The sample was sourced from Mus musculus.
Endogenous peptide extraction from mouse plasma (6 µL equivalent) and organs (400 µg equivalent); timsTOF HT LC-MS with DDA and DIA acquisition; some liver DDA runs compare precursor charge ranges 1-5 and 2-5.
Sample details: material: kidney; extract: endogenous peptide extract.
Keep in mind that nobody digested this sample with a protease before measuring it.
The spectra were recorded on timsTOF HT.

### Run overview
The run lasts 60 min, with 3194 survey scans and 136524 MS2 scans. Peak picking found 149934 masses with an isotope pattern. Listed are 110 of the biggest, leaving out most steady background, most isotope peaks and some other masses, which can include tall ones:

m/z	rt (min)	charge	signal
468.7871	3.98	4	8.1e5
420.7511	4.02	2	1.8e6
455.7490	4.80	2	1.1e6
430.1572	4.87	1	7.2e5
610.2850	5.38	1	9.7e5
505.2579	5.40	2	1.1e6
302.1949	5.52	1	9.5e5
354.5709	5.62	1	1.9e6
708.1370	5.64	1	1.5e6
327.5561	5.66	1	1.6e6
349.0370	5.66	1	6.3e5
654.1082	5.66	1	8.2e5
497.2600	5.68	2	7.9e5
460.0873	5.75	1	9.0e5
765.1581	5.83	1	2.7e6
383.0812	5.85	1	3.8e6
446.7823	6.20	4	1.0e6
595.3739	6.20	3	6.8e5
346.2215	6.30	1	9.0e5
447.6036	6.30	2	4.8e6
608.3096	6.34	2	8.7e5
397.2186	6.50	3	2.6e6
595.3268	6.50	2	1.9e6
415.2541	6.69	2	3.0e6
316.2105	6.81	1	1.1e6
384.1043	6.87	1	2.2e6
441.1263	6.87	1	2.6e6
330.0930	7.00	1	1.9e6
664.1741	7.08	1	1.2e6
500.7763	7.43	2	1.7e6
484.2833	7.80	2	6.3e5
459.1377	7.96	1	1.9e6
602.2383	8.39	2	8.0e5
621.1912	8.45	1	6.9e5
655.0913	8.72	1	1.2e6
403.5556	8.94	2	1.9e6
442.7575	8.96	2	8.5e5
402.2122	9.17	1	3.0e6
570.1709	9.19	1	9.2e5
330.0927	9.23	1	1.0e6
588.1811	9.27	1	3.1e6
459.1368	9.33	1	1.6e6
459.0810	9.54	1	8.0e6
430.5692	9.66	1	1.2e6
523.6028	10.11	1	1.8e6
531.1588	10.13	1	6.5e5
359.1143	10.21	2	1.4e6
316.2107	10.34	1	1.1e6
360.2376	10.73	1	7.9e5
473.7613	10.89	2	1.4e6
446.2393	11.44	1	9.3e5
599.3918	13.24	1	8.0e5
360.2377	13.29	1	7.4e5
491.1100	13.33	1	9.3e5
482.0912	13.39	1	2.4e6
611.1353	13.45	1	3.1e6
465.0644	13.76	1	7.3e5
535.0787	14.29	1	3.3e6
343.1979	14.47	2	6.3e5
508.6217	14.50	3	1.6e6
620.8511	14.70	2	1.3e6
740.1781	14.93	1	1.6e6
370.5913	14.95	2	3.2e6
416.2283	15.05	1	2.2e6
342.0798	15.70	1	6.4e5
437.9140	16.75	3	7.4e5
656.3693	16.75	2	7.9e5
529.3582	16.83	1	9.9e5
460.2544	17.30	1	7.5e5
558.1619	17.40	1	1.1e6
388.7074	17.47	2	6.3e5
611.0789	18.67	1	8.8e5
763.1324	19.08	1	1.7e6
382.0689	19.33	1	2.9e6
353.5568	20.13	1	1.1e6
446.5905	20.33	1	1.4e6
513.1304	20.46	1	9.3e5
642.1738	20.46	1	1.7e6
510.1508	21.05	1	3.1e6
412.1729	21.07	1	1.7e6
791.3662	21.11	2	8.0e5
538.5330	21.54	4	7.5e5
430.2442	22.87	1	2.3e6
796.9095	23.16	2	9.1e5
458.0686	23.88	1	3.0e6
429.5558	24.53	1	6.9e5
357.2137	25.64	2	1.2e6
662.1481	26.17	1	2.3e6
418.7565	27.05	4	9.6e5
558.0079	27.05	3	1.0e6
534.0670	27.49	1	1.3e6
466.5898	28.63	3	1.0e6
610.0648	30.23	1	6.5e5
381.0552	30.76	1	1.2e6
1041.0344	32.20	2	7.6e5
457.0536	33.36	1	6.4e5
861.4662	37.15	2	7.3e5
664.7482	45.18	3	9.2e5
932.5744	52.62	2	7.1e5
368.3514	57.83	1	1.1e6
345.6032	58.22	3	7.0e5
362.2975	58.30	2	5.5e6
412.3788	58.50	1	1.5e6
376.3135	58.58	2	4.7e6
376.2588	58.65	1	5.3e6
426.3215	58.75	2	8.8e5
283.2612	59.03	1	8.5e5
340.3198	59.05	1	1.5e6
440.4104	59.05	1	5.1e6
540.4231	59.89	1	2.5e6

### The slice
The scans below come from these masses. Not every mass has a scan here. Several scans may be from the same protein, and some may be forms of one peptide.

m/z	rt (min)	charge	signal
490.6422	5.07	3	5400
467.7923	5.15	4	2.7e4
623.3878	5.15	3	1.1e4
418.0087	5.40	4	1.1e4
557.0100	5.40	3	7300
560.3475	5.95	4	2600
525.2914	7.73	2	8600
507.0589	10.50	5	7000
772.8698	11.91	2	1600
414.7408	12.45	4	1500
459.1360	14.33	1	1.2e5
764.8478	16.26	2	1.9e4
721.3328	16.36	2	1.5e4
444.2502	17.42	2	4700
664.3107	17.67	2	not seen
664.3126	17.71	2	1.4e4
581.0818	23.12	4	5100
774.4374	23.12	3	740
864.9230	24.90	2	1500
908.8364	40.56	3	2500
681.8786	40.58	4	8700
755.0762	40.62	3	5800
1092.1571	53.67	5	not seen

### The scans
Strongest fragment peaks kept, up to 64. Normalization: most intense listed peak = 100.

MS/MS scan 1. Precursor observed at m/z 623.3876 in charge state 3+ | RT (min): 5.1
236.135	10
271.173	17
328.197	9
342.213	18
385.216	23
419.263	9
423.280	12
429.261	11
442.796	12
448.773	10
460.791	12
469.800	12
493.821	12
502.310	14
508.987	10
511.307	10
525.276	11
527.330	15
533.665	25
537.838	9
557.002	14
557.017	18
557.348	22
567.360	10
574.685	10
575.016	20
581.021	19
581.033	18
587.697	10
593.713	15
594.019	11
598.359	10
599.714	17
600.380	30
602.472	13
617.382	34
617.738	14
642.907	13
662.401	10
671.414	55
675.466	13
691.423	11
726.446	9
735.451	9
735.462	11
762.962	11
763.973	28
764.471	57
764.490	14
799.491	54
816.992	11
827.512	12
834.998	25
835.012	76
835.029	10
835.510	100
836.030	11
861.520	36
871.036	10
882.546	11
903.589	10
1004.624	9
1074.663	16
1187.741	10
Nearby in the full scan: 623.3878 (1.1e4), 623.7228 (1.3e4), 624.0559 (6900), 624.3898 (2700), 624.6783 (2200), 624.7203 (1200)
Assigned peaks: 419.263 is y4 | 423.280 is y8^2 | 502.310 is y10^2 +TG | 1074.663 is y11 +A | 537.838 is y11^2 | 1187.741 is y12 +L | 642.907 is y13^2 +P | 671.414 is y14^2 +G | 735.462 is y15^2 +K | 763.973 is y16^2 +G | 799.491 is y17^2 +A | 835.012 is y18^2 +A | 271.173 is b3 +AKA | 342.213 is b4 +A | 527.330 is b6 +GK | 861.520 is b19^2 | 442.796 is y9-H2O^2 | 662.401 is y14-H2O^2 | 726.446 is y15-H2O^2 | 617.382 is precursor-H2O^3 | 328.197 is int. KAAG | 835.510 is y18^2 isotope
Peptide call: AKAAGKGPLATGGIKKSGKK
ID confidence: very high, 99%
Protein: Translation machinery-associated protein 7 (Tma7, Q8K003)

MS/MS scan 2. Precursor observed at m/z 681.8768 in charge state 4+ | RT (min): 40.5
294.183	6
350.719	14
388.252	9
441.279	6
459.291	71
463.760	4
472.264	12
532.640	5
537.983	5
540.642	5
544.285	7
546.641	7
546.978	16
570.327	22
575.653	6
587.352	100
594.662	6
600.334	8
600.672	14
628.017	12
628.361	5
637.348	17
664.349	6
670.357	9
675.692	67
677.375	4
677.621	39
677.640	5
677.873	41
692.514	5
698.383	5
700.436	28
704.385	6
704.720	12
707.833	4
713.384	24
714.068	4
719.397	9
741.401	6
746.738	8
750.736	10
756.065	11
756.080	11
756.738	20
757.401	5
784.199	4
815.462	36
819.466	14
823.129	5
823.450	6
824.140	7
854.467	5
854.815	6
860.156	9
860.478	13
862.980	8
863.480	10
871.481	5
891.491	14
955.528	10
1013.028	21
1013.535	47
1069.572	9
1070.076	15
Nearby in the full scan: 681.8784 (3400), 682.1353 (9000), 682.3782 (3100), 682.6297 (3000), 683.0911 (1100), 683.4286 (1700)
Assigned peaks: 388.252 is y3 +KLQ | 459.291 is y4 +A | 587.352 is y5 +Q | 294.183 is y5^2 | 700.436 is y6 +L | 350.719 is y6^2 | 815.462 is y7 +D | 472.264 is y8^2 +Q | 544.285 is y10^2 +SG | 819.466 is b14^2 | 546.641 is b14^3 | 862.980 is b15^2 +S | 575.653 is b15^3 | 891.491 is b16^2 +G | 594.662 is b16^3 | 955.528 is b17^2 +Q | 637.348 is b17^3 | 1013.028 is b18^2 +D | 675.692 is b18^3 | 1069.572 is b19^2 +L | 713.384 is b19^3 | 756.080 is b20^3 +Q | 860.156 is b23^3 +AKL | 441.279 is y4-H2O | 570.327 is y5-NH3 | 463.760 is y8-NH3^2 | 854.467 is b15-NH3^2 | 677.375 is precursor-H2O^4 | 677.621 is precursor-NH3^4 | 677.873 is precursor-NH3^4 isotope | 863.480 is b15^2 isotope | 1013.535 is b18^2 isotope | 1070.076 is b19^2 isotope
Peptide call: [Acetyl]-ASATRVIQKLRNWASGQDLQAKLQ
ID confidence: high, 90%
Protein: NADH dehydrogenase [ubiquinone] 1 alpha subcomplex subunit 7 (Ndufa7, Q9Z1P6)

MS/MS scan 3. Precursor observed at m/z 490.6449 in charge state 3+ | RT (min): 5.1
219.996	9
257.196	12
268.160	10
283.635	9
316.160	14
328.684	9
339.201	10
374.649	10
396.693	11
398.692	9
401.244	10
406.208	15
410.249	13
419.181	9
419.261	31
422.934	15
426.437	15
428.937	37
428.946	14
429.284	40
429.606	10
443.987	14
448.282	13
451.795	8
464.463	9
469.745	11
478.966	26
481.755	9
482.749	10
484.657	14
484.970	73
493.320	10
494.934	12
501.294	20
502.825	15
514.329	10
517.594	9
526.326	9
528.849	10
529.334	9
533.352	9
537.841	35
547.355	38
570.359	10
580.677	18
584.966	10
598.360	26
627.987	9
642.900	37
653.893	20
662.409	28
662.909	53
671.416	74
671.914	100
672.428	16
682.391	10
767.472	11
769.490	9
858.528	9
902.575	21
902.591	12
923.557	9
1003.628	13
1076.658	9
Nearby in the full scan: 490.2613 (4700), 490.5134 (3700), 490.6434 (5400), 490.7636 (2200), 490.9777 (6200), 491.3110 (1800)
Relative to scan 1, the neutral mass is about 398.23 Da lighter. Shared peaks include that scan's y4, y11^2, y13^2 and y14^2. Moved by the same mass, divided by the ion's charge: scan 1's b19^2 to 662.409 (b14^2 here).
Assigned peaks: 419.261 is y4 | 547.355 is y5 +K | 902.575 is y9 | 451.795 is y9^2 | 1003.628 is y10 +T | 537.841 is y11^2 +A | 642.900 is y13^2 +PL | 428.937 is y13^3 | 671.416 is y14^2 +G | 682.391 is b8 | 923.557 is b10 +IK | 526.326 is b11^2 +K | 598.360 is b13^2 +SG | 662.409 is b14^2 +K | 257.196 is y2-H2O | 401.244 is y4-H2O | 493.320 is y10-H2O^2 | 662.909 is y14-NH3^2 | 653.893 is b14-NH3^2 | 484.970 is precursor-NH3^3 | 339.201 is int. GPLA | 671.914 is y14^2 isotope
Peptide call: KGPLATGGIKKSGKK
ID confidence: very high, 99%
Protein: Translation machinery-associated protein 7 (Tma7, Q8K003)

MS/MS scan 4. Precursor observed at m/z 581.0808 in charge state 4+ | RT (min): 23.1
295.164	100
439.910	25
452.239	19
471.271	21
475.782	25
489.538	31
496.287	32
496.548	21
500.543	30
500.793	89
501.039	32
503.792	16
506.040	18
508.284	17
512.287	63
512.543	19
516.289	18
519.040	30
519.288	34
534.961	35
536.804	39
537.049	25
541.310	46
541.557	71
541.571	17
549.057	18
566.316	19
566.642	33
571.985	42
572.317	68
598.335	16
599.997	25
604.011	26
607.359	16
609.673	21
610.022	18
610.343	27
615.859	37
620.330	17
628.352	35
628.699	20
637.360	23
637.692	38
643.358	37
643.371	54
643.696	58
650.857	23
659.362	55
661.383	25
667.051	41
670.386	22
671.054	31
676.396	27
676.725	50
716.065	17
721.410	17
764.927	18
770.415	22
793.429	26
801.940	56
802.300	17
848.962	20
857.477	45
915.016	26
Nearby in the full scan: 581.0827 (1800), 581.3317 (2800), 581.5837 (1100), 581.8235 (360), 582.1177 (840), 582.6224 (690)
Assigned peaks: 295.164 is y2 +YL | 452.239 is b8^2 | 516.289 is b9^2 +K | 615.859 is b11^2 +KA | 659.362 is b12^2 +S | 439.910 is b12^3 | 764.927 is b14^2 +PN | 793.429 is b15^2 +G | 857.477 is b16^2 +K | 571.985 is b16^3 | 609.673 is b17^3 +L | 643.358 is b18^3 +T | 676.396 is b19^3 +V | 637.360 is y12-NH3^2 | 650.857 is b12-NH3^2 | 848.962 is b16-NH3^2 | 572.317 is b16^3 isotope | 643.696 is b18^3 isotope | 676.725 is b19^3 isotope
Peptide call: [Acetyl]-GDKGTRVFKKASPNGKLTVYL
ID confidence: very high, 99%
Protein: Beta-arrestin-1 (Arrb1, Q8BWG8)

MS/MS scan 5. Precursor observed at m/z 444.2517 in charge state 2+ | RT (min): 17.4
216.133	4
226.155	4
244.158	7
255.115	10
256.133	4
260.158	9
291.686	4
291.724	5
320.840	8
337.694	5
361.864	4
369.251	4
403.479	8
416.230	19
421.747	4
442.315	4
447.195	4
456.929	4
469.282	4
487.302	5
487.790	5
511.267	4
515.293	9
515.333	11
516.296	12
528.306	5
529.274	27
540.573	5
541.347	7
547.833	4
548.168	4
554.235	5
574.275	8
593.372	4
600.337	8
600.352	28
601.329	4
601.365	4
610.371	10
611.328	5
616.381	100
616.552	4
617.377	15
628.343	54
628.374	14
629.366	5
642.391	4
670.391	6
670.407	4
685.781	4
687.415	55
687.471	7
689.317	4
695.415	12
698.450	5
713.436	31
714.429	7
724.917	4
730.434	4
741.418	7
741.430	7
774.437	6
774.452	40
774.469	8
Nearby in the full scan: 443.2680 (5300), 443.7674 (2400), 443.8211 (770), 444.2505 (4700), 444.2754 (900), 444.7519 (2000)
Assigned peaks: 260.158 is y2 +IQ | 515.333 is y4 +RV | 616.381 is y5 +T | 687.415 is y6 +A | 774.452 is y7 +S | 529.274 is b5 | 628.343 is b6 +V | 741.430 is b7 +I | 670.391 is y6-NH3 | 511.267 is b5-H2O | 256.133 is b5-H2O^2 | 600.352 is a6 | 713.436 is a7 | 416.230 is int. SATR
Peptide call: [Acetyl]-ASATRVIQ
ID confidence: very high, 99%
Protein: NADH dehydrogenase [ubiquinone] 1 alpha subcomplex subunit 7 (Ndufa7, Q9Z1P6)

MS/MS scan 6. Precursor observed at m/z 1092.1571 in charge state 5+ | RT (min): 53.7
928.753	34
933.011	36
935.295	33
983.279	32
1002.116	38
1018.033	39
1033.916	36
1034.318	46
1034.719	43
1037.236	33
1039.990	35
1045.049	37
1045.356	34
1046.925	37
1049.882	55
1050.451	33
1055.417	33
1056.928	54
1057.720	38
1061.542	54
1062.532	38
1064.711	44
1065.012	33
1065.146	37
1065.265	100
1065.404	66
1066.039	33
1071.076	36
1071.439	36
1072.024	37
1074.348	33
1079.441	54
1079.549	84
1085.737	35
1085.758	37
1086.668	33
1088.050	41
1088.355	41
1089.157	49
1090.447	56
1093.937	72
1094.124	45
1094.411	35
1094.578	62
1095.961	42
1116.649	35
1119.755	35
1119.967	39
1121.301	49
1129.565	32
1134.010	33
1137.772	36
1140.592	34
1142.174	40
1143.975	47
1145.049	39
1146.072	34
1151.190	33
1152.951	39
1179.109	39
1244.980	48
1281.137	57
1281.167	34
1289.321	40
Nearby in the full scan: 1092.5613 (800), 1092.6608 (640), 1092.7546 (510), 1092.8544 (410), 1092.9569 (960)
Assigned peaks: -
Peptide call: unknown

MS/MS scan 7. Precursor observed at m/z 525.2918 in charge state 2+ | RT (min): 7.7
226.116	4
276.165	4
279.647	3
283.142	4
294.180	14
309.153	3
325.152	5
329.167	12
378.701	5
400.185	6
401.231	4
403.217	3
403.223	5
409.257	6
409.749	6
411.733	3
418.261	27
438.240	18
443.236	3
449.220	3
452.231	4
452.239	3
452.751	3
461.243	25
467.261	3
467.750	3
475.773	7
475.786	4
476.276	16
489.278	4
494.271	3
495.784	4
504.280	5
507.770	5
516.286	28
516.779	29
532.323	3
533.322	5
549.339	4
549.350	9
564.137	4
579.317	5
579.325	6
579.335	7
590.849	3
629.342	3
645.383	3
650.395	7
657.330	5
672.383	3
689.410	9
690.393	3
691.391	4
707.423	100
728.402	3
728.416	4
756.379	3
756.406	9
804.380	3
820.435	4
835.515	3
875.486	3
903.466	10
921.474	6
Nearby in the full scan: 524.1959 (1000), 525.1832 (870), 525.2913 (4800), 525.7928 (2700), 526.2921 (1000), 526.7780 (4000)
Assigned peaks: 294.180 is y2 +FK | 549.350 is y4 +RV | 650.395 is y5 +T | 707.423 is y6 +G | 835.515 is y7 +K | 418.261 is y7^2 | 475.773 is y8^2 +D | 400.185 is b4 | 657.330 is b6 +TR | 329.167 is b6^2 | 756.406 is b7 +V | 378.701 is b7^2 | 903.466 is b8 +F | 452.239 is b8^2 | 532.323 is y4-NH3 | 689.410 is y6-H2O | 690.393 is y6-NH3 | 409.257 is y7-H2O^2 | 409.749 is y7-NH3^2 | 467.261 is y8-NH3^2 | 325.152 is b3-H2O | 443.236 is b8-H2O^2 | 728.402 is a7 | 516.286 is precursor-H2O^2 | 516.779 is precursor-NH3^2
Peptide call: [Acetyl]-GDKGTRVFK
ID confidence: very high, 99%
Protein: Beta-arrestin-1 (Arrb1, Q8BWG8)

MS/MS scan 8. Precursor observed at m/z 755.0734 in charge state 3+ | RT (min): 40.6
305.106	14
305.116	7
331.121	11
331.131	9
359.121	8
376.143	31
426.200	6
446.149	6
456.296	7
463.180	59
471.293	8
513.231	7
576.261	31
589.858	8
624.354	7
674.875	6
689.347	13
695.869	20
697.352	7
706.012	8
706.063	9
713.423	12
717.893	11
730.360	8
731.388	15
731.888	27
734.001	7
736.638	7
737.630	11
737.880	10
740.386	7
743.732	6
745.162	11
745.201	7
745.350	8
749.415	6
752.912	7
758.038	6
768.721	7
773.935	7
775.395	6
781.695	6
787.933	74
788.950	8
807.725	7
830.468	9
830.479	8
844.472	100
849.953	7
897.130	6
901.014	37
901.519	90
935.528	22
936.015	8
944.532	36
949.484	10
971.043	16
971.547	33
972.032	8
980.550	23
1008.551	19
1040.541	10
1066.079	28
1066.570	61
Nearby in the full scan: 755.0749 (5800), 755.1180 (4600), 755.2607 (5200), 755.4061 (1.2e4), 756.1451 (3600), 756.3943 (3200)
Assigned peaks: 305.106 is y3 +GDN | 376.143 is y4 +A | 463.180 is y5 +S | 576.261 is y6 +L | 689.347 is y7 +I | 695.869 is b13^2 | 731.388 is b14^2 +A | 787.933 is b15^2 +L | 844.472 is b16^2 +I | 901.014 is b17^2 +L | 944.532 is b18^2 +S | 1008.551 is b20^2 +AG | 1066.079 is b21^2 +D | 359.121 is y4-NH3 | 446.149 is y5-NH3 | 426.200 is b5-H2O | 935.528 is b18-H2O^2 | 936.015 is b18-NH3^2 | 971.043 is b19-H2O^2 | 971.547 is b19-NH3^2
Peptide call: ALSDGGKLYRTDLALILSAGDN
ID confidence: high, 90%
Protein: Calbindin (Calb1, P12658)

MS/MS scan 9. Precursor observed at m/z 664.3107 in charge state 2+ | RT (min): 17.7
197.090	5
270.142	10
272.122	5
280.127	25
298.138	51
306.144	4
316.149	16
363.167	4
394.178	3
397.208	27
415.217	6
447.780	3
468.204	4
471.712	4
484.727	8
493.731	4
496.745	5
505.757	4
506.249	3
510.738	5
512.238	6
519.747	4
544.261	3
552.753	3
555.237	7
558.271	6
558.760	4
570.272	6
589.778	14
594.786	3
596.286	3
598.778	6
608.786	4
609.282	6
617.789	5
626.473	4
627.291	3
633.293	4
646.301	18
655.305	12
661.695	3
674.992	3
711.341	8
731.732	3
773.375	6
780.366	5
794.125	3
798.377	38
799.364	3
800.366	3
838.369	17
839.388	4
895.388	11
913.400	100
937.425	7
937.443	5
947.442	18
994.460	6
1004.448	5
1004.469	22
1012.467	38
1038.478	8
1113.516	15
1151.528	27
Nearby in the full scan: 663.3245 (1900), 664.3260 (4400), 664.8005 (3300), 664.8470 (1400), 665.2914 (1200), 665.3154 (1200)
Assigned peaks: 468.204 is y5 | 555.237 is y6 +S | 711.341 is y7 +R | 798.377 is y8 +S | 913.400 is y9 +D | 1012.467 is y10 +V | 1113.516 is y11 +T | 316.149 is b3 +[Acetyl]-ATT | 415.217 is b4 +V | 773.375 is b7 +DSR | 947.442 is b9 +SS | 1004.469 is b10 +G | 1151.528 is b11 +F | 306.144 is y3-H2O | 363.167 is y4-H2O | 780.366 is y8-H2O | 895.388 is y9-H2O | 994.460 is y10-H2O | 598.778 is y12-H2O^2 | 197.090 is b2-H2O | 298.138 is b3-H2O | 397.208 is b4-H2O | 512.238 is b5-H2O | 493.731 is b10-H2O^2 | 617.789 is b12-H2O^2 | 655.305 is precursor-H2O^2
Peptide call: [Acetyl]-ATTVDSRSSGFTG
ID confidence: very high, 99%
Protein: V-type proton ATPase subunit B, kidney isoform (Atp6v1b1, Q91YH6)

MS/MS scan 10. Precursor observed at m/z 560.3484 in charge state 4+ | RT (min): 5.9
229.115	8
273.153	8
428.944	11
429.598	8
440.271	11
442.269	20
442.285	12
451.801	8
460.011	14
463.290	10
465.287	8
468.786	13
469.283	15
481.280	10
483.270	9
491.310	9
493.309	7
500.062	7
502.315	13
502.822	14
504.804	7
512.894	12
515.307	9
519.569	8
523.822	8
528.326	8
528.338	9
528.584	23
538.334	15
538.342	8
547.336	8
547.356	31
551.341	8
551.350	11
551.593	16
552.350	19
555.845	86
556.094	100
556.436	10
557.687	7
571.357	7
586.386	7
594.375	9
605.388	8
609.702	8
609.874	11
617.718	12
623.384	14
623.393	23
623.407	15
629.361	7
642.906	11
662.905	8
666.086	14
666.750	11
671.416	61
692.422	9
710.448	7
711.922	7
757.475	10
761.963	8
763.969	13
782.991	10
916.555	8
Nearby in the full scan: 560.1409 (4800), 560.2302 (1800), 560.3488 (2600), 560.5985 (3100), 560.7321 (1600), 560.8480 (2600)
Relative to scan 1, this peptide measures about 370.22 Da heavier. Shared peaks include scan 1's y10^2, y13^2, y14^2 and y16^2.
Assigned peaks: 547.356 is y5 | 451.801 is y9^2 | 502.315 is y10^2 +T | 594.375 is y12^2 +LA | 642.906 is y13^2 +P | 428.944 is y13^3 | 671.416 is y14^2 +G | 763.969 is y16^2 +GK | 623.384 is y20^3 | 666.086 is y21^3 +K | 442.269 is b4 | 493.309 is y10-H2O^2 | 662.905 is y14-NH3^2 | 552.350 is b5-H2O | 440.271 is b9-H2O^2 | 468.786 is b10-H2O^2 | 469.283 is b10-NH3^2 | 609.874 is b13-NH3^2 | 555.845 is precursor-H2O^4 | 556.094 is precursor-NH3^4
Peptide call: ELKAKAAGKGPLATGGIKKSGKK
ID confidence: high, 90%
Protein: Translation machinery-associated protein 7 (Tma7, Q8K003)

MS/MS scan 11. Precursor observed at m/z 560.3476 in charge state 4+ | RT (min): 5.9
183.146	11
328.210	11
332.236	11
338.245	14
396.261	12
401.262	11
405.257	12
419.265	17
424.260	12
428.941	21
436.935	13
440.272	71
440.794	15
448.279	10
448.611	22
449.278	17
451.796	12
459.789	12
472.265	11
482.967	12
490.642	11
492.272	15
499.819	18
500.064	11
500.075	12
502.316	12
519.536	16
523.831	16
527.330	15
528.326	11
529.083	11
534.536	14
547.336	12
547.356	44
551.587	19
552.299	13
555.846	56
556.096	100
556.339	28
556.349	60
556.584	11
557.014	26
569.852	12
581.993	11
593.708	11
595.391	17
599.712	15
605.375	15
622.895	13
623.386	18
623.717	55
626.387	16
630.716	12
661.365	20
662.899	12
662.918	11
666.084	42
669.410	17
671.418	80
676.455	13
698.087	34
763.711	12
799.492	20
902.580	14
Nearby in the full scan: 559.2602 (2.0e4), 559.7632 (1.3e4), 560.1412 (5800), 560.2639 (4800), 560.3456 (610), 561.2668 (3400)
The same precursor as scan 10 and at about the same time. Shared peaks include that scan's y5, y9^2, y10^2, y13^3, y14^2, y20^3 and y21^3.
Assigned peaks: 419.265 is y4 | 547.356 is y5 +K | 902.580 is y9 | 451.796 is y9^2 | 502.316 is y10^2 +T | 428.941 is y13^3 +PLA | 671.418 is y14^2 +G | 490.642 is y15^3 +K | 799.492 is y17^2 +AG | 557.014 is y18^3 +A | 599.712 is y19^3 +K | 623.386 is y20^3 +A | 666.084 is y21^3 +K | 499.819 is y21^4 | 449.278 is b9^2 | 698.087 is b22^3 | 662.899 is y14-NH3^2 | 424.260 is b4-H2O | 440.272 is b9-H2O^2 | 555.846 is precursor-H2O^4 | 556.096 is precursor-NH3^4 | 396.261 is int. KGPL | 556.349 is precursor-NH3^4 isotope
Peptide call: ELKAKAAGKGPLATGGIKKSGKK
ID confidence: very high, 99%
Protein: Translation machinery-associated protein 7 (Tma7, Q8K003)

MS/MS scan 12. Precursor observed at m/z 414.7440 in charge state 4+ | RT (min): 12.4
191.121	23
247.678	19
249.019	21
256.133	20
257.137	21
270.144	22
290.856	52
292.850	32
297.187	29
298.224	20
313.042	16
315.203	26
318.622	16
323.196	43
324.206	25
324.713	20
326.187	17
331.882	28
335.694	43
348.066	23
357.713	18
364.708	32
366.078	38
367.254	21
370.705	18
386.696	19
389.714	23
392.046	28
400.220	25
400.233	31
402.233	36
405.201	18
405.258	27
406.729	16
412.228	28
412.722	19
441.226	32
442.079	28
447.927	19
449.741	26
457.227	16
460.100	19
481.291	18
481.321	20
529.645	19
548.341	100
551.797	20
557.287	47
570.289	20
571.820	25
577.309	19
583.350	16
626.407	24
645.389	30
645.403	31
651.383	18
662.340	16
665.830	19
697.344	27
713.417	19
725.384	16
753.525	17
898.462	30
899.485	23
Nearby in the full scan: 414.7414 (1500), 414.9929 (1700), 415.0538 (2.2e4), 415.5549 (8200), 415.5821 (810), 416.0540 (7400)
Assigned peaks: 548.341 is y5 | 645.389 is y6 +P | 323.196 is y6^2 | 370.705 is b7^2 | 898.462 is b9 +TG | 449.741 is b9^2 | 326.187 is b6-H2O^2 | 412.228 is b8-H2O^2 | 412.722 is b8-NH3^2 | 441.226 is b9-NH3^2 | 315.203 is int. SKV | 400.220 is int. TNLA | 402.233 is int. SSKV
Peptide call: PSRTNLATGLPSSKVK
ID confidence: high, 90%
Protein: Transmembrane protein 230 (Tmem230, Q8CIB6)

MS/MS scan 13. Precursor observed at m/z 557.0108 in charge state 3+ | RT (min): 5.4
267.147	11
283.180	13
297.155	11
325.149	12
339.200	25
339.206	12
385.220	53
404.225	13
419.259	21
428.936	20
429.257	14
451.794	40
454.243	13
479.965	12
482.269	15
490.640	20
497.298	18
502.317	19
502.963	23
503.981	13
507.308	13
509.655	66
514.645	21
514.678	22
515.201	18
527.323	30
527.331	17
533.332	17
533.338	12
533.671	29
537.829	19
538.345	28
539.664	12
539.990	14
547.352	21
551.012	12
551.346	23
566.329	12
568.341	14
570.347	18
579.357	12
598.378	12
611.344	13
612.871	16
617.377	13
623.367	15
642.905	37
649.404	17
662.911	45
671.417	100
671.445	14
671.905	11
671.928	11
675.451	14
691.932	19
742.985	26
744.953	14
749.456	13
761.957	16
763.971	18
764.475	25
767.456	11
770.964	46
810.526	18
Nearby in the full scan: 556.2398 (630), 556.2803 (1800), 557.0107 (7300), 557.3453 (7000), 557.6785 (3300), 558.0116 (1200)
Relative to scan 3, the neutral mass is about 199.10 Da heavier. Shared peaks include scan 3's y4, y5, y9^2, y11^2, y13^2 and y14^2. Shifted by that mass, divided by the ion's charge: scan 3's b14^2 to 761.957 (b17^2 here).
Assigned peaks: 419.259 is y4 | 547.352 is y5 +K | 675.451 is y6 +K | 451.794 is y9^2 +GGI | 502.317 is y10^2 +T | 537.829 is y11^2 +A | 642.905 is y13^2 +PL | 671.417 is y14^2 +G | 763.971 is y16^2 +GK | 509.655 is y16^3 | 533.332 is y17^3 +A | 385.220 is b5 | 482.269 is b6 +P | 761.957 is b17^2 | 662.911 is y14-NH3^2 | 404.225 is b10-NH3^2 | 617.377 is b14-NH3^2 | 551.012 is precursor-H2O^3 | 339.200 is int. GPLA | 533.671 is y17^3 isotope | 551.346 is precursor-H2O^3 isotope | 764.475 is y16^2 isotope
Peptide call: AAGKGPLATGGIKKSGKK
ID confidence: very high, 99%
Protein: Translation machinery-associated protein 7 (Tma7, Q8K003)

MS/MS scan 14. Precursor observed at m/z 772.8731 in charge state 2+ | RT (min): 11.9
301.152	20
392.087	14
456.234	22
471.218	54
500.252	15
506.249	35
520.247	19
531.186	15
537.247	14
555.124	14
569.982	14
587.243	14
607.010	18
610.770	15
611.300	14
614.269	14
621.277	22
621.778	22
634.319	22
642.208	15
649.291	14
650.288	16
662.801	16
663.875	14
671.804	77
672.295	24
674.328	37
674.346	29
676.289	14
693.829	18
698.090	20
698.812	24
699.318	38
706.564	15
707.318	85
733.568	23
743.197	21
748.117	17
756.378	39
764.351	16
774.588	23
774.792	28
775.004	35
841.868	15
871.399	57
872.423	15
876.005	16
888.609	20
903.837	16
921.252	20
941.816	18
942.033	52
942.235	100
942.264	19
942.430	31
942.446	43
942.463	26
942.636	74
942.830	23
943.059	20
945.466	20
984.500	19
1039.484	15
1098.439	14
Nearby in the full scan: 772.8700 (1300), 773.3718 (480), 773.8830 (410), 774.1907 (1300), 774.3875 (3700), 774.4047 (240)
Assigned peaks: 506.249 is y5 | 674.328 is y7 +PA | 500.252 is b5 | 756.378 is b7 +QQ | 871.399 is b8 +D | 1039.484 is b10 +PA | 520.247 is b10^2 | 621.277 is b12^2 +SD | 671.804 is b13^2 +T | 707.318 is b14^2 +A | 611.300 is b6-NH3 | 662.801 is b13-H2O^2 | 698.812 is b14-NH3^2 | 764.351 is precursor-NH3^2 | 621.778 is b12^2 isotope | 699.318 is b14-NH3^2 isotope
Peptide call: SRQGAQQDPASDTAL
ID confidence: high, 90%
Protein: V-type proton ATPase subunit B, kidney isoform (Atp6v1b1, Q91YH6)

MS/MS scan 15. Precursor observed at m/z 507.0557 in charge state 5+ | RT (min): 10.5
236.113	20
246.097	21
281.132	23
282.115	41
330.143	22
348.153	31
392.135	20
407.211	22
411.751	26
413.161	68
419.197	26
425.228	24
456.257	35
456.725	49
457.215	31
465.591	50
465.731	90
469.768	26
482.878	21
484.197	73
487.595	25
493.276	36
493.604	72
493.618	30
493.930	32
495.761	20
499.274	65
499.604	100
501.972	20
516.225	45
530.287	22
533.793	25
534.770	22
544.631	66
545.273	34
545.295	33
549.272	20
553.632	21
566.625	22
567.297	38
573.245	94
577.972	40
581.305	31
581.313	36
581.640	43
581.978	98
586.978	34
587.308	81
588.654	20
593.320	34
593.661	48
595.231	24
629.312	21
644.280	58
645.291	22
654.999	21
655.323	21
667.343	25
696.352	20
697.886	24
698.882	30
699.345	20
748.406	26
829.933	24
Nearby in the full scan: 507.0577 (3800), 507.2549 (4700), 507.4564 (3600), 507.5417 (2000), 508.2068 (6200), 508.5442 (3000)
Assigned peaks: -
Peptide call: no confident match

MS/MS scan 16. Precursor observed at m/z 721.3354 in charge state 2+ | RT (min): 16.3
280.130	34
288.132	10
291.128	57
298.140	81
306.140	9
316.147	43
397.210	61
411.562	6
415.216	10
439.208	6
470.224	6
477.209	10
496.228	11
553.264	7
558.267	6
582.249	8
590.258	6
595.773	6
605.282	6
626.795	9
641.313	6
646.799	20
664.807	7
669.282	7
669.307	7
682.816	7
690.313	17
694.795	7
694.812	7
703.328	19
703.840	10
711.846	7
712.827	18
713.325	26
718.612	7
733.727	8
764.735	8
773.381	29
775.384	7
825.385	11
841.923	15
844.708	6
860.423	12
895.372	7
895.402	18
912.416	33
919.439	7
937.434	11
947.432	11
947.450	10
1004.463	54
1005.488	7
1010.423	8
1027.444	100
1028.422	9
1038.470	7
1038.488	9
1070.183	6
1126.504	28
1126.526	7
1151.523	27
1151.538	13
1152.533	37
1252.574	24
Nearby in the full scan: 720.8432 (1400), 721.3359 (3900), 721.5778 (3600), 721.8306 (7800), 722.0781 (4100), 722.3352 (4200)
Against scan 9, this peptide measures about 114.05 Da heavier. The peaks in common include scan 9's b3, b4, b7, b9, b10 and b11. Shifted by that mass: scan 9's y5 to 582.249 (y6 here), y6 to 669.282 (y7 here), y7 to 825.385 (y8 here), y8 to 912.416 (y9 here), y9 to 1027.444 (y10 here).
Assigned peaks: 291.128 is y3 +TGN | 582.249 is y6 +SGF | 669.282 is y7 +S | 825.385 is y8 +R | 912.416 is y9 +S | 1027.444 is y10 +D | 1126.504 is y11 +V | 664.807 is y13^2 +TT | 316.147 is b3 +[Acetyl]-ATT | 415.216 is b4 +V | 773.381 is b7 +DSR | 860.423 is b8 +S | 947.450 is b9 +S | 1004.463 is b10 +G | 1151.538 is b11 +F | 1252.574 is b12 +T | 626.795 is b12^2 | 477.209 is y5-H2O | 895.402 is y9-NH3 | 1010.423 is y10-NH3 | 605.282 is y12-H2O^2 | 298.140 is b3-H2O | 397.210 is b4-H2O | 646.799 is b13-NH3^2 | 712.827 is precursor-NH3^2 | 713.325 is precursor-NH3^2 isotope
Peptide call: [Acetyl]-ATTVDSRSSGFTGN
ID confidence: very high, 99%
Protein: V-type proton ATPase subunit B, kidney isoform (Atp6v1b1, Q91YH6)

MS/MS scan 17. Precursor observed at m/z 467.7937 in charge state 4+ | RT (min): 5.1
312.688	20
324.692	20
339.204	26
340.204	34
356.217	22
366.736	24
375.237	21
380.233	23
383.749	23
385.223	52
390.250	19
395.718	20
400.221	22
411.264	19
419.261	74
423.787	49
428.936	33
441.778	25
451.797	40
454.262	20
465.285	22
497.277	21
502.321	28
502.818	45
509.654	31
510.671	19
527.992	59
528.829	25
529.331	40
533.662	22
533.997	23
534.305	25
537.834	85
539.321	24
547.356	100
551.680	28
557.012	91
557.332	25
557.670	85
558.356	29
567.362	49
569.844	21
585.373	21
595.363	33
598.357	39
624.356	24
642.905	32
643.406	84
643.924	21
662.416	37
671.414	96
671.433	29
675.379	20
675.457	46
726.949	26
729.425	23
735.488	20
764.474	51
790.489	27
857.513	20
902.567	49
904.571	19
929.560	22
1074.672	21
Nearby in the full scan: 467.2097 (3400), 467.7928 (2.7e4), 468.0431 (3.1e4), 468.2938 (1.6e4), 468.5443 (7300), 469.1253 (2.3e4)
Same neutral mass as scan 1, in a different charge state and at about the same time. Recurring here: that scan's y4, y10^2, y11, y11^2, y13^2 and y14^2.
Assigned peaks: 419.261 is y4 | 547.356 is y5 +K | 675.457 is y6 +K | 902.567 is y9 +GGI | 451.797 is y9^2 | 502.321 is y10^2 +T | 1074.672 is y11 +A | 537.834 is y11^2 | 642.905 is y13^2 +PL | 428.936 is y13^3 | 671.414 is y14^2 +G | 509.654 is y16^3 +GK | 557.012 is y18^3 +AA | 528.829 is y11-H2O^2 | 529.331 is y11-NH3^2 | 585.373 is y12-H2O^2 | 662.416 is y14-H2O^2 | 726.949 is y15-NH3^2 | 790.489 is y17-H2O^2 | 339.204 is int. GPLA
Peptide call: AKAAGKGPLATGGIKKSGKK
ID confidence: very high, 99%
Protein: Translation machinery-associated protein 7 (Tma7, Q8K003)

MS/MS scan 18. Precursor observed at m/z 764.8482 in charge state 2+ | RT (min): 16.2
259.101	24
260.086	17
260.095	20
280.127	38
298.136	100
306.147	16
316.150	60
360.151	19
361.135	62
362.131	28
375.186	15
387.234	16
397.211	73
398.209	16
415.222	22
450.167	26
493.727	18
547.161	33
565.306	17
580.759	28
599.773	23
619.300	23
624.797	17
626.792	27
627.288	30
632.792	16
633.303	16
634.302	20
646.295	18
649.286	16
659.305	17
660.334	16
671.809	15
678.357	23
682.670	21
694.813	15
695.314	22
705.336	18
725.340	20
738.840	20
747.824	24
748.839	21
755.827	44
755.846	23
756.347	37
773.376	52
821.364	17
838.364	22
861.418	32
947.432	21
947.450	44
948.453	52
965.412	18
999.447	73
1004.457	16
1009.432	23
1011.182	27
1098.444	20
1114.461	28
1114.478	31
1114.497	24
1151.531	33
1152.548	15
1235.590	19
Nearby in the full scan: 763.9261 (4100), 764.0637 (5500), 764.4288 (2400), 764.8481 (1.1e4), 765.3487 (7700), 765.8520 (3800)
Relative to scan 16, this peptide measures about 87.03 Da heavier. The peaks in common include scan 16's b3, b4, b7, b9, b10, b11 and b12^2. Shifted by that mass: scan 16's y9 to 999.447 (y10 here), y10 to 1114.478 (y11 here).
Assigned peaks: 999.447 is y10 | 1114.478 is y11 +D | 316.150 is b3 +[Acetyl]-ATT | 415.222 is b4 +V | 773.376 is b7 +DSR | 947.450 is b9 +SS | 1004.457 is b10 +G | 1151.531 is b11 +F | 626.792 is b12^2 +T | 259.101 is y3-H2O | 260.086 is y3-NH3 | 360.151 is y4-H2O | 361.135 is y4-NH3 | 649.286 is y13-NH3^2 | 298.136 is b3-H2O | 397.211 is b4-H2O | 493.727 is b10-H2O^2 | 646.295 is b13-H2O^2 | 755.846 is precursor-H2O^2 | 306.147 is int. GFT | 627.288 is b12^2 isotope | 756.347 is precursor-H2O^2 isotope | 948.453 is b9 isotope
Peptide call: [Acetyl]-ATTVDSRSSGFTGNS
ID confidence: very high, 99%
Protein: V-type proton ATPase subunit B, kidney isoform (Atp6v1b1, Q91YH6)

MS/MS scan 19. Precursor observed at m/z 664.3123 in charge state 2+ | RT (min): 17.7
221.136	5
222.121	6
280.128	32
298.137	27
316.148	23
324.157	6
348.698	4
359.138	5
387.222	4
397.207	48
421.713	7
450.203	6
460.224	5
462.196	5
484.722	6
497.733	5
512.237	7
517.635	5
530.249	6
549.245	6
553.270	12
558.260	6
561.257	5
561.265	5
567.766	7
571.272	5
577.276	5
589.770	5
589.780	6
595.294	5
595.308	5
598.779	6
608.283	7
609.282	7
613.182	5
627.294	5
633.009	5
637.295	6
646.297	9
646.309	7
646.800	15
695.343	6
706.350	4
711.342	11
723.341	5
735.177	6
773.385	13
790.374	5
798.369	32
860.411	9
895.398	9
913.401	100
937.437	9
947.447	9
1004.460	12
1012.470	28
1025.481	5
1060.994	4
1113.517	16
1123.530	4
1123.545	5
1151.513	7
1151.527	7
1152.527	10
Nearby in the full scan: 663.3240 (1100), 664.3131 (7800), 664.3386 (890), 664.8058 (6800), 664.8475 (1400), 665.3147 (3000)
The same precursor as scan 9 and at about the same time. The peaks in common include scan 9's b9, b10, b11, y7, y8, y9, y10 and y11.
Assigned peaks: 324.157 is y3 +FTG | 711.342 is y7 | 798.369 is y8 +S | 913.401 is y9 +D | 1012.470 is y10 +V | 1113.517 is y11 +T | 316.148 is b3 +[Acetyl]-ATT | 530.249 is b5 +VD | 773.385 is b7 +SR | 860.411 is b8 +S | 947.447 is b9 +S | 1004.460 is b10 +G | 1151.527 is b11 +F | 450.203 is y5-H2O | 895.398 is y9-H2O | 497.733 is y10-H2O^2 | 598.779 is y12-H2O^2 | 298.137 is b3-H2O | 397.207 is b4-H2O | 512.237 is b5-H2O | 567.766 is b11-NH3^2 | 1123.545 is a11 | 1152.527 is b11 isotope
Peptide call: [Acetyl]-ATTVDSRSSGFTG
ID confidence: very high, 99%
Protein: V-type proton ATPase subunit B, kidney isoform (Atp6v1b1, Q91YH6)

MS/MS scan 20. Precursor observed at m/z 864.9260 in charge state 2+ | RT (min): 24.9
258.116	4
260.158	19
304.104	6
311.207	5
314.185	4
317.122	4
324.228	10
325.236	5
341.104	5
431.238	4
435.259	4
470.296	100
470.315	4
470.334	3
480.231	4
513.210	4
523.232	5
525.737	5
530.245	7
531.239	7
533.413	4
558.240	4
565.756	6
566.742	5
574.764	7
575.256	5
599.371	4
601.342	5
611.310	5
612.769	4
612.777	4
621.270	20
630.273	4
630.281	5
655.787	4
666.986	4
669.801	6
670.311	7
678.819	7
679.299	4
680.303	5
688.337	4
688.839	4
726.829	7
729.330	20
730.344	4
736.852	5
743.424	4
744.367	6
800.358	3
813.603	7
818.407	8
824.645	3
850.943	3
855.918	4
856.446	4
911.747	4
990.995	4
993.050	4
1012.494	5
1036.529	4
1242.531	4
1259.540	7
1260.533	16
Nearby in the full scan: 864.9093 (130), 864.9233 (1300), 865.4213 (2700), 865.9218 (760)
Assigned peaks: 260.158 is y2 +LQ | 470.296 is y4 +PL | 856.446 is y8 | 530.245 is b4 | 729.330 is b6 +AQ | 1259.540 is b12 | 630.273 is b12^2 | 513.210 is b4-NH3 | 1242.531 is b12-NH3 | 621.270 is b12-H2O^2 | 669.801 is b13-H2O^2 | 726.829 is b14-NH3^2 | 855.918 is precursor-H2O^2 | 324.228 is int. PLL
Peptide call: [Acetyl]-MEARAQSGNGSQPLLQ
ID confidence: high, 90%
Protein: Protein sprouty homolog 2 (Spry2, Q9QXV8)

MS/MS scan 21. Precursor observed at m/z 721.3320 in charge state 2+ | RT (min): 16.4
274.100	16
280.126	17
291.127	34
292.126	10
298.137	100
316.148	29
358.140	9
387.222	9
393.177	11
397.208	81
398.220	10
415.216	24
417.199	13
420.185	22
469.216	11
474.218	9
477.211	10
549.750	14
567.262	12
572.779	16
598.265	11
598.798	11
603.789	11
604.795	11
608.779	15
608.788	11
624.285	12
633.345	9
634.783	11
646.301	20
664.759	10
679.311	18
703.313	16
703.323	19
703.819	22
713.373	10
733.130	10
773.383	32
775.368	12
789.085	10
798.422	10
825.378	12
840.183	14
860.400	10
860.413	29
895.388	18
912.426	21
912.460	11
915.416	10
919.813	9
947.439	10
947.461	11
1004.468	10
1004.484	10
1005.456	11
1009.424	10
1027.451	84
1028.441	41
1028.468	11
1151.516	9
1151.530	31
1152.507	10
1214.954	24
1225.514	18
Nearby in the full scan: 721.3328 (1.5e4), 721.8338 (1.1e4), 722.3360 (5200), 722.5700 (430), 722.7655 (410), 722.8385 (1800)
The same precursor as scan 16 and at about the same time. Shared peaks include that scan's b8, b9, b10, b11, y3, y8, y9 and y10.
Assigned peaks: 291.127 is y3 +TGN | 825.378 is y8 | 912.426 is y9 +S | 1027.451 is y10 +D | 316.148 is b3 +[Acetyl]-ATT | 415.216 is b4 +V | 773.383 is b7 +DSR | 860.413 is b8 +S | 947.439 is b9 +S | 474.218 is b9^2 | 1004.468 is b10 +G | 1151.530 is b11 +F | 274.100 is y3-NH3 | 420.185 is y4-H2O | 477.211 is y5-H2O | 895.388 is y9-NH3 | 1009.424 is y10-H2O | 298.137 is b3-H2O | 397.208 is b4-H2O | 567.262 is b11-H2O^2 | 646.301 is b13-H2O^2 | 387.222 is a4 | 292.126 is int. SGF | 393.177 is int. SGFT | 417.199 is int. TTVD
Peptide call: [Acetyl]-ATTVDSRSSGFTGN
ID confidence: very high, 99%
Protein: V-type proton ATPase subunit B, kidney isoform (Atp6v1b1, Q91YH6)

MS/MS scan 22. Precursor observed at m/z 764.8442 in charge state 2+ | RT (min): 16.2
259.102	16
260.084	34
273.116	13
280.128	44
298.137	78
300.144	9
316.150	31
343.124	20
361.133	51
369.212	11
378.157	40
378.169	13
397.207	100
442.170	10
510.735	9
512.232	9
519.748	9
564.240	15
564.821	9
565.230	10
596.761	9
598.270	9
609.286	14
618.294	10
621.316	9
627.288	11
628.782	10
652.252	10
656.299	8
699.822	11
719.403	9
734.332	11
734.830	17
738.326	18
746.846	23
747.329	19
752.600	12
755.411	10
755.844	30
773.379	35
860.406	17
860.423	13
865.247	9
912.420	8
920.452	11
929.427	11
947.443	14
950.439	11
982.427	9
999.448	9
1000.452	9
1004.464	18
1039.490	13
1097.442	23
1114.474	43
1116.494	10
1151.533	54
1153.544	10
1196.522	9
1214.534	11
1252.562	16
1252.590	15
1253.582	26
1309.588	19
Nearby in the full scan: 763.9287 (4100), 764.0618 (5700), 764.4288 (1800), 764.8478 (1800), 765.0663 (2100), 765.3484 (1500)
Same precursor as scan 18 and at about the same time. The peaks in common include scan 18's b3, b7, b9, b10, b11, y10 and y11.
Assigned peaks: 378.157 is y4 | 912.420 is y9 | 999.448 is y10 +S | 1114.474 is y11 +D | 316.150 is b3 +[Acetyl]-ATT | 773.379 is b7 | 860.406 is b8 +S | 947.443 is b9 +S | 1004.464 is b10 +G | 1151.533 is b11 +F | 1252.590 is b12 +T | 259.102 is y3-H2O | 260.084 is y3-NH3 | 361.133 is y4-NH3 | 564.240 is y6-H2O | 565.230 is y6-NH3 | 652.252 is y7-NH3 | 982.427 is y10-NH3 | 1097.442 is y11-NH3 | 1196.522 is y12-NH3 | 598.270 is y12-H2O^2 | 298.137 is b3-H2O | 397.207 is b4-H2O | 512.232 is b5-H2O | 929.427 is b9-H2O | 755.844 is precursor-H2O^2 | 1000.452 is y10 isotope
Peptide call: [Acetyl]-ATTVDSRSSGFTGNS
ID confidence: very high, 99%
Protein: V-type proton ATPase subunit B, kidney isoform (Atp6v1b1, Q91YH6)

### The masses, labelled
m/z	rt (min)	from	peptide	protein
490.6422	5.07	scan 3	KGPLATGGIKKSGKK	Tma7
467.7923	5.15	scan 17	AKAAGKGPLATGGIKKSGKK	Tma7
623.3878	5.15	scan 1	AKAAGKGPLATGGIKKSGKK	Tma7
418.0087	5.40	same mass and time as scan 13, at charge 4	AAGKGPLATGGIKKSGKK	Tma7
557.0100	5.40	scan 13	AAGKGPLATGGIKKSGKK	Tma7
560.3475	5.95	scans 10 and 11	ELKAKAAGKGPLATGGIKKSGKK	Tma7
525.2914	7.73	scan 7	[Acetyl]-GDKGTRVFK	Arrb1
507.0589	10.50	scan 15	unlabelled	-
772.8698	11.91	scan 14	SRQGAQQDPASDTAL	Atp6v1b1
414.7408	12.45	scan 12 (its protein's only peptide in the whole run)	PSRTNLATGLPSSKVK	Tmem230 (rests on one peptide)
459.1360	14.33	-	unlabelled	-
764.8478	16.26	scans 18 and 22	[Acetyl]-ATTVDSRSSGFTGNS	Atp6v1b1
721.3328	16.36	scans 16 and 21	[Acetyl]-ATTVDSRSSGFTGN	Atp6v1b1
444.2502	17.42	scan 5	[Acetyl]-ASATRVIQ	Ndufa7
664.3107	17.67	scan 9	[Acetyl]-ATTVDSRSSGFTG	Atp6v1b1
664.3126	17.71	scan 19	[Acetyl]-ATTVDSRSSGFTG	Atp6v1b1
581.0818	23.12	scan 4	[Acetyl]-GDKGTRVFKKASPNGKLTVYL	Arrb1
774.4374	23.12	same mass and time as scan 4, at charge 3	[Acetyl]-GDKGTRVFKKASPNGKLTVYL	Arrb1
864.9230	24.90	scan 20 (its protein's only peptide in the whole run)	[Acetyl]-MEARAQSGNGSQPLLQ	Spry2 (rests on one peptide)
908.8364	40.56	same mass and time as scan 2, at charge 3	[Acetyl]-ASATRVIQKLRNWASGQDLQAKLQ	Ndufa7
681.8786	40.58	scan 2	[Acetyl]-ASATRVIQKLRNWASGQDLQAKLQ	Ndufa7
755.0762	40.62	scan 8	ALSDGGKLYRTDLALILSAGDN	Calb1
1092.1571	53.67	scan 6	unlabelled	-

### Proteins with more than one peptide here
- Scans 1, 3, 10, 11, 13 and 17: 4 peptides of Translation machinery-associated protein 7 (Tma7, Q8K003). These scans cover residues 42-64 of its 64 residues.
- Scans 2 and 5: 2 peptides of NADH dehydrogenase [ubiquinone] 1 alpha subcomplex subunit 7 (Ndufa7, Q9Z1P6). These scans cover residues 2-25 of its 113 residues.
- Scans 4 and 7: 2 peptides of Beta-arrestin-1 (Arrb1, Q8BWG8). These scans cover residues 2-22 of its 418 residues.
- Scans 9, 14, 16, 18, 19, 21 and 22: 4 peptides of V-type proton ATPase subunit B, kidney isoform (Atp6v1b1, Q91YH6). These scans cover residues 2-16 and 499-513 of its 513 residues.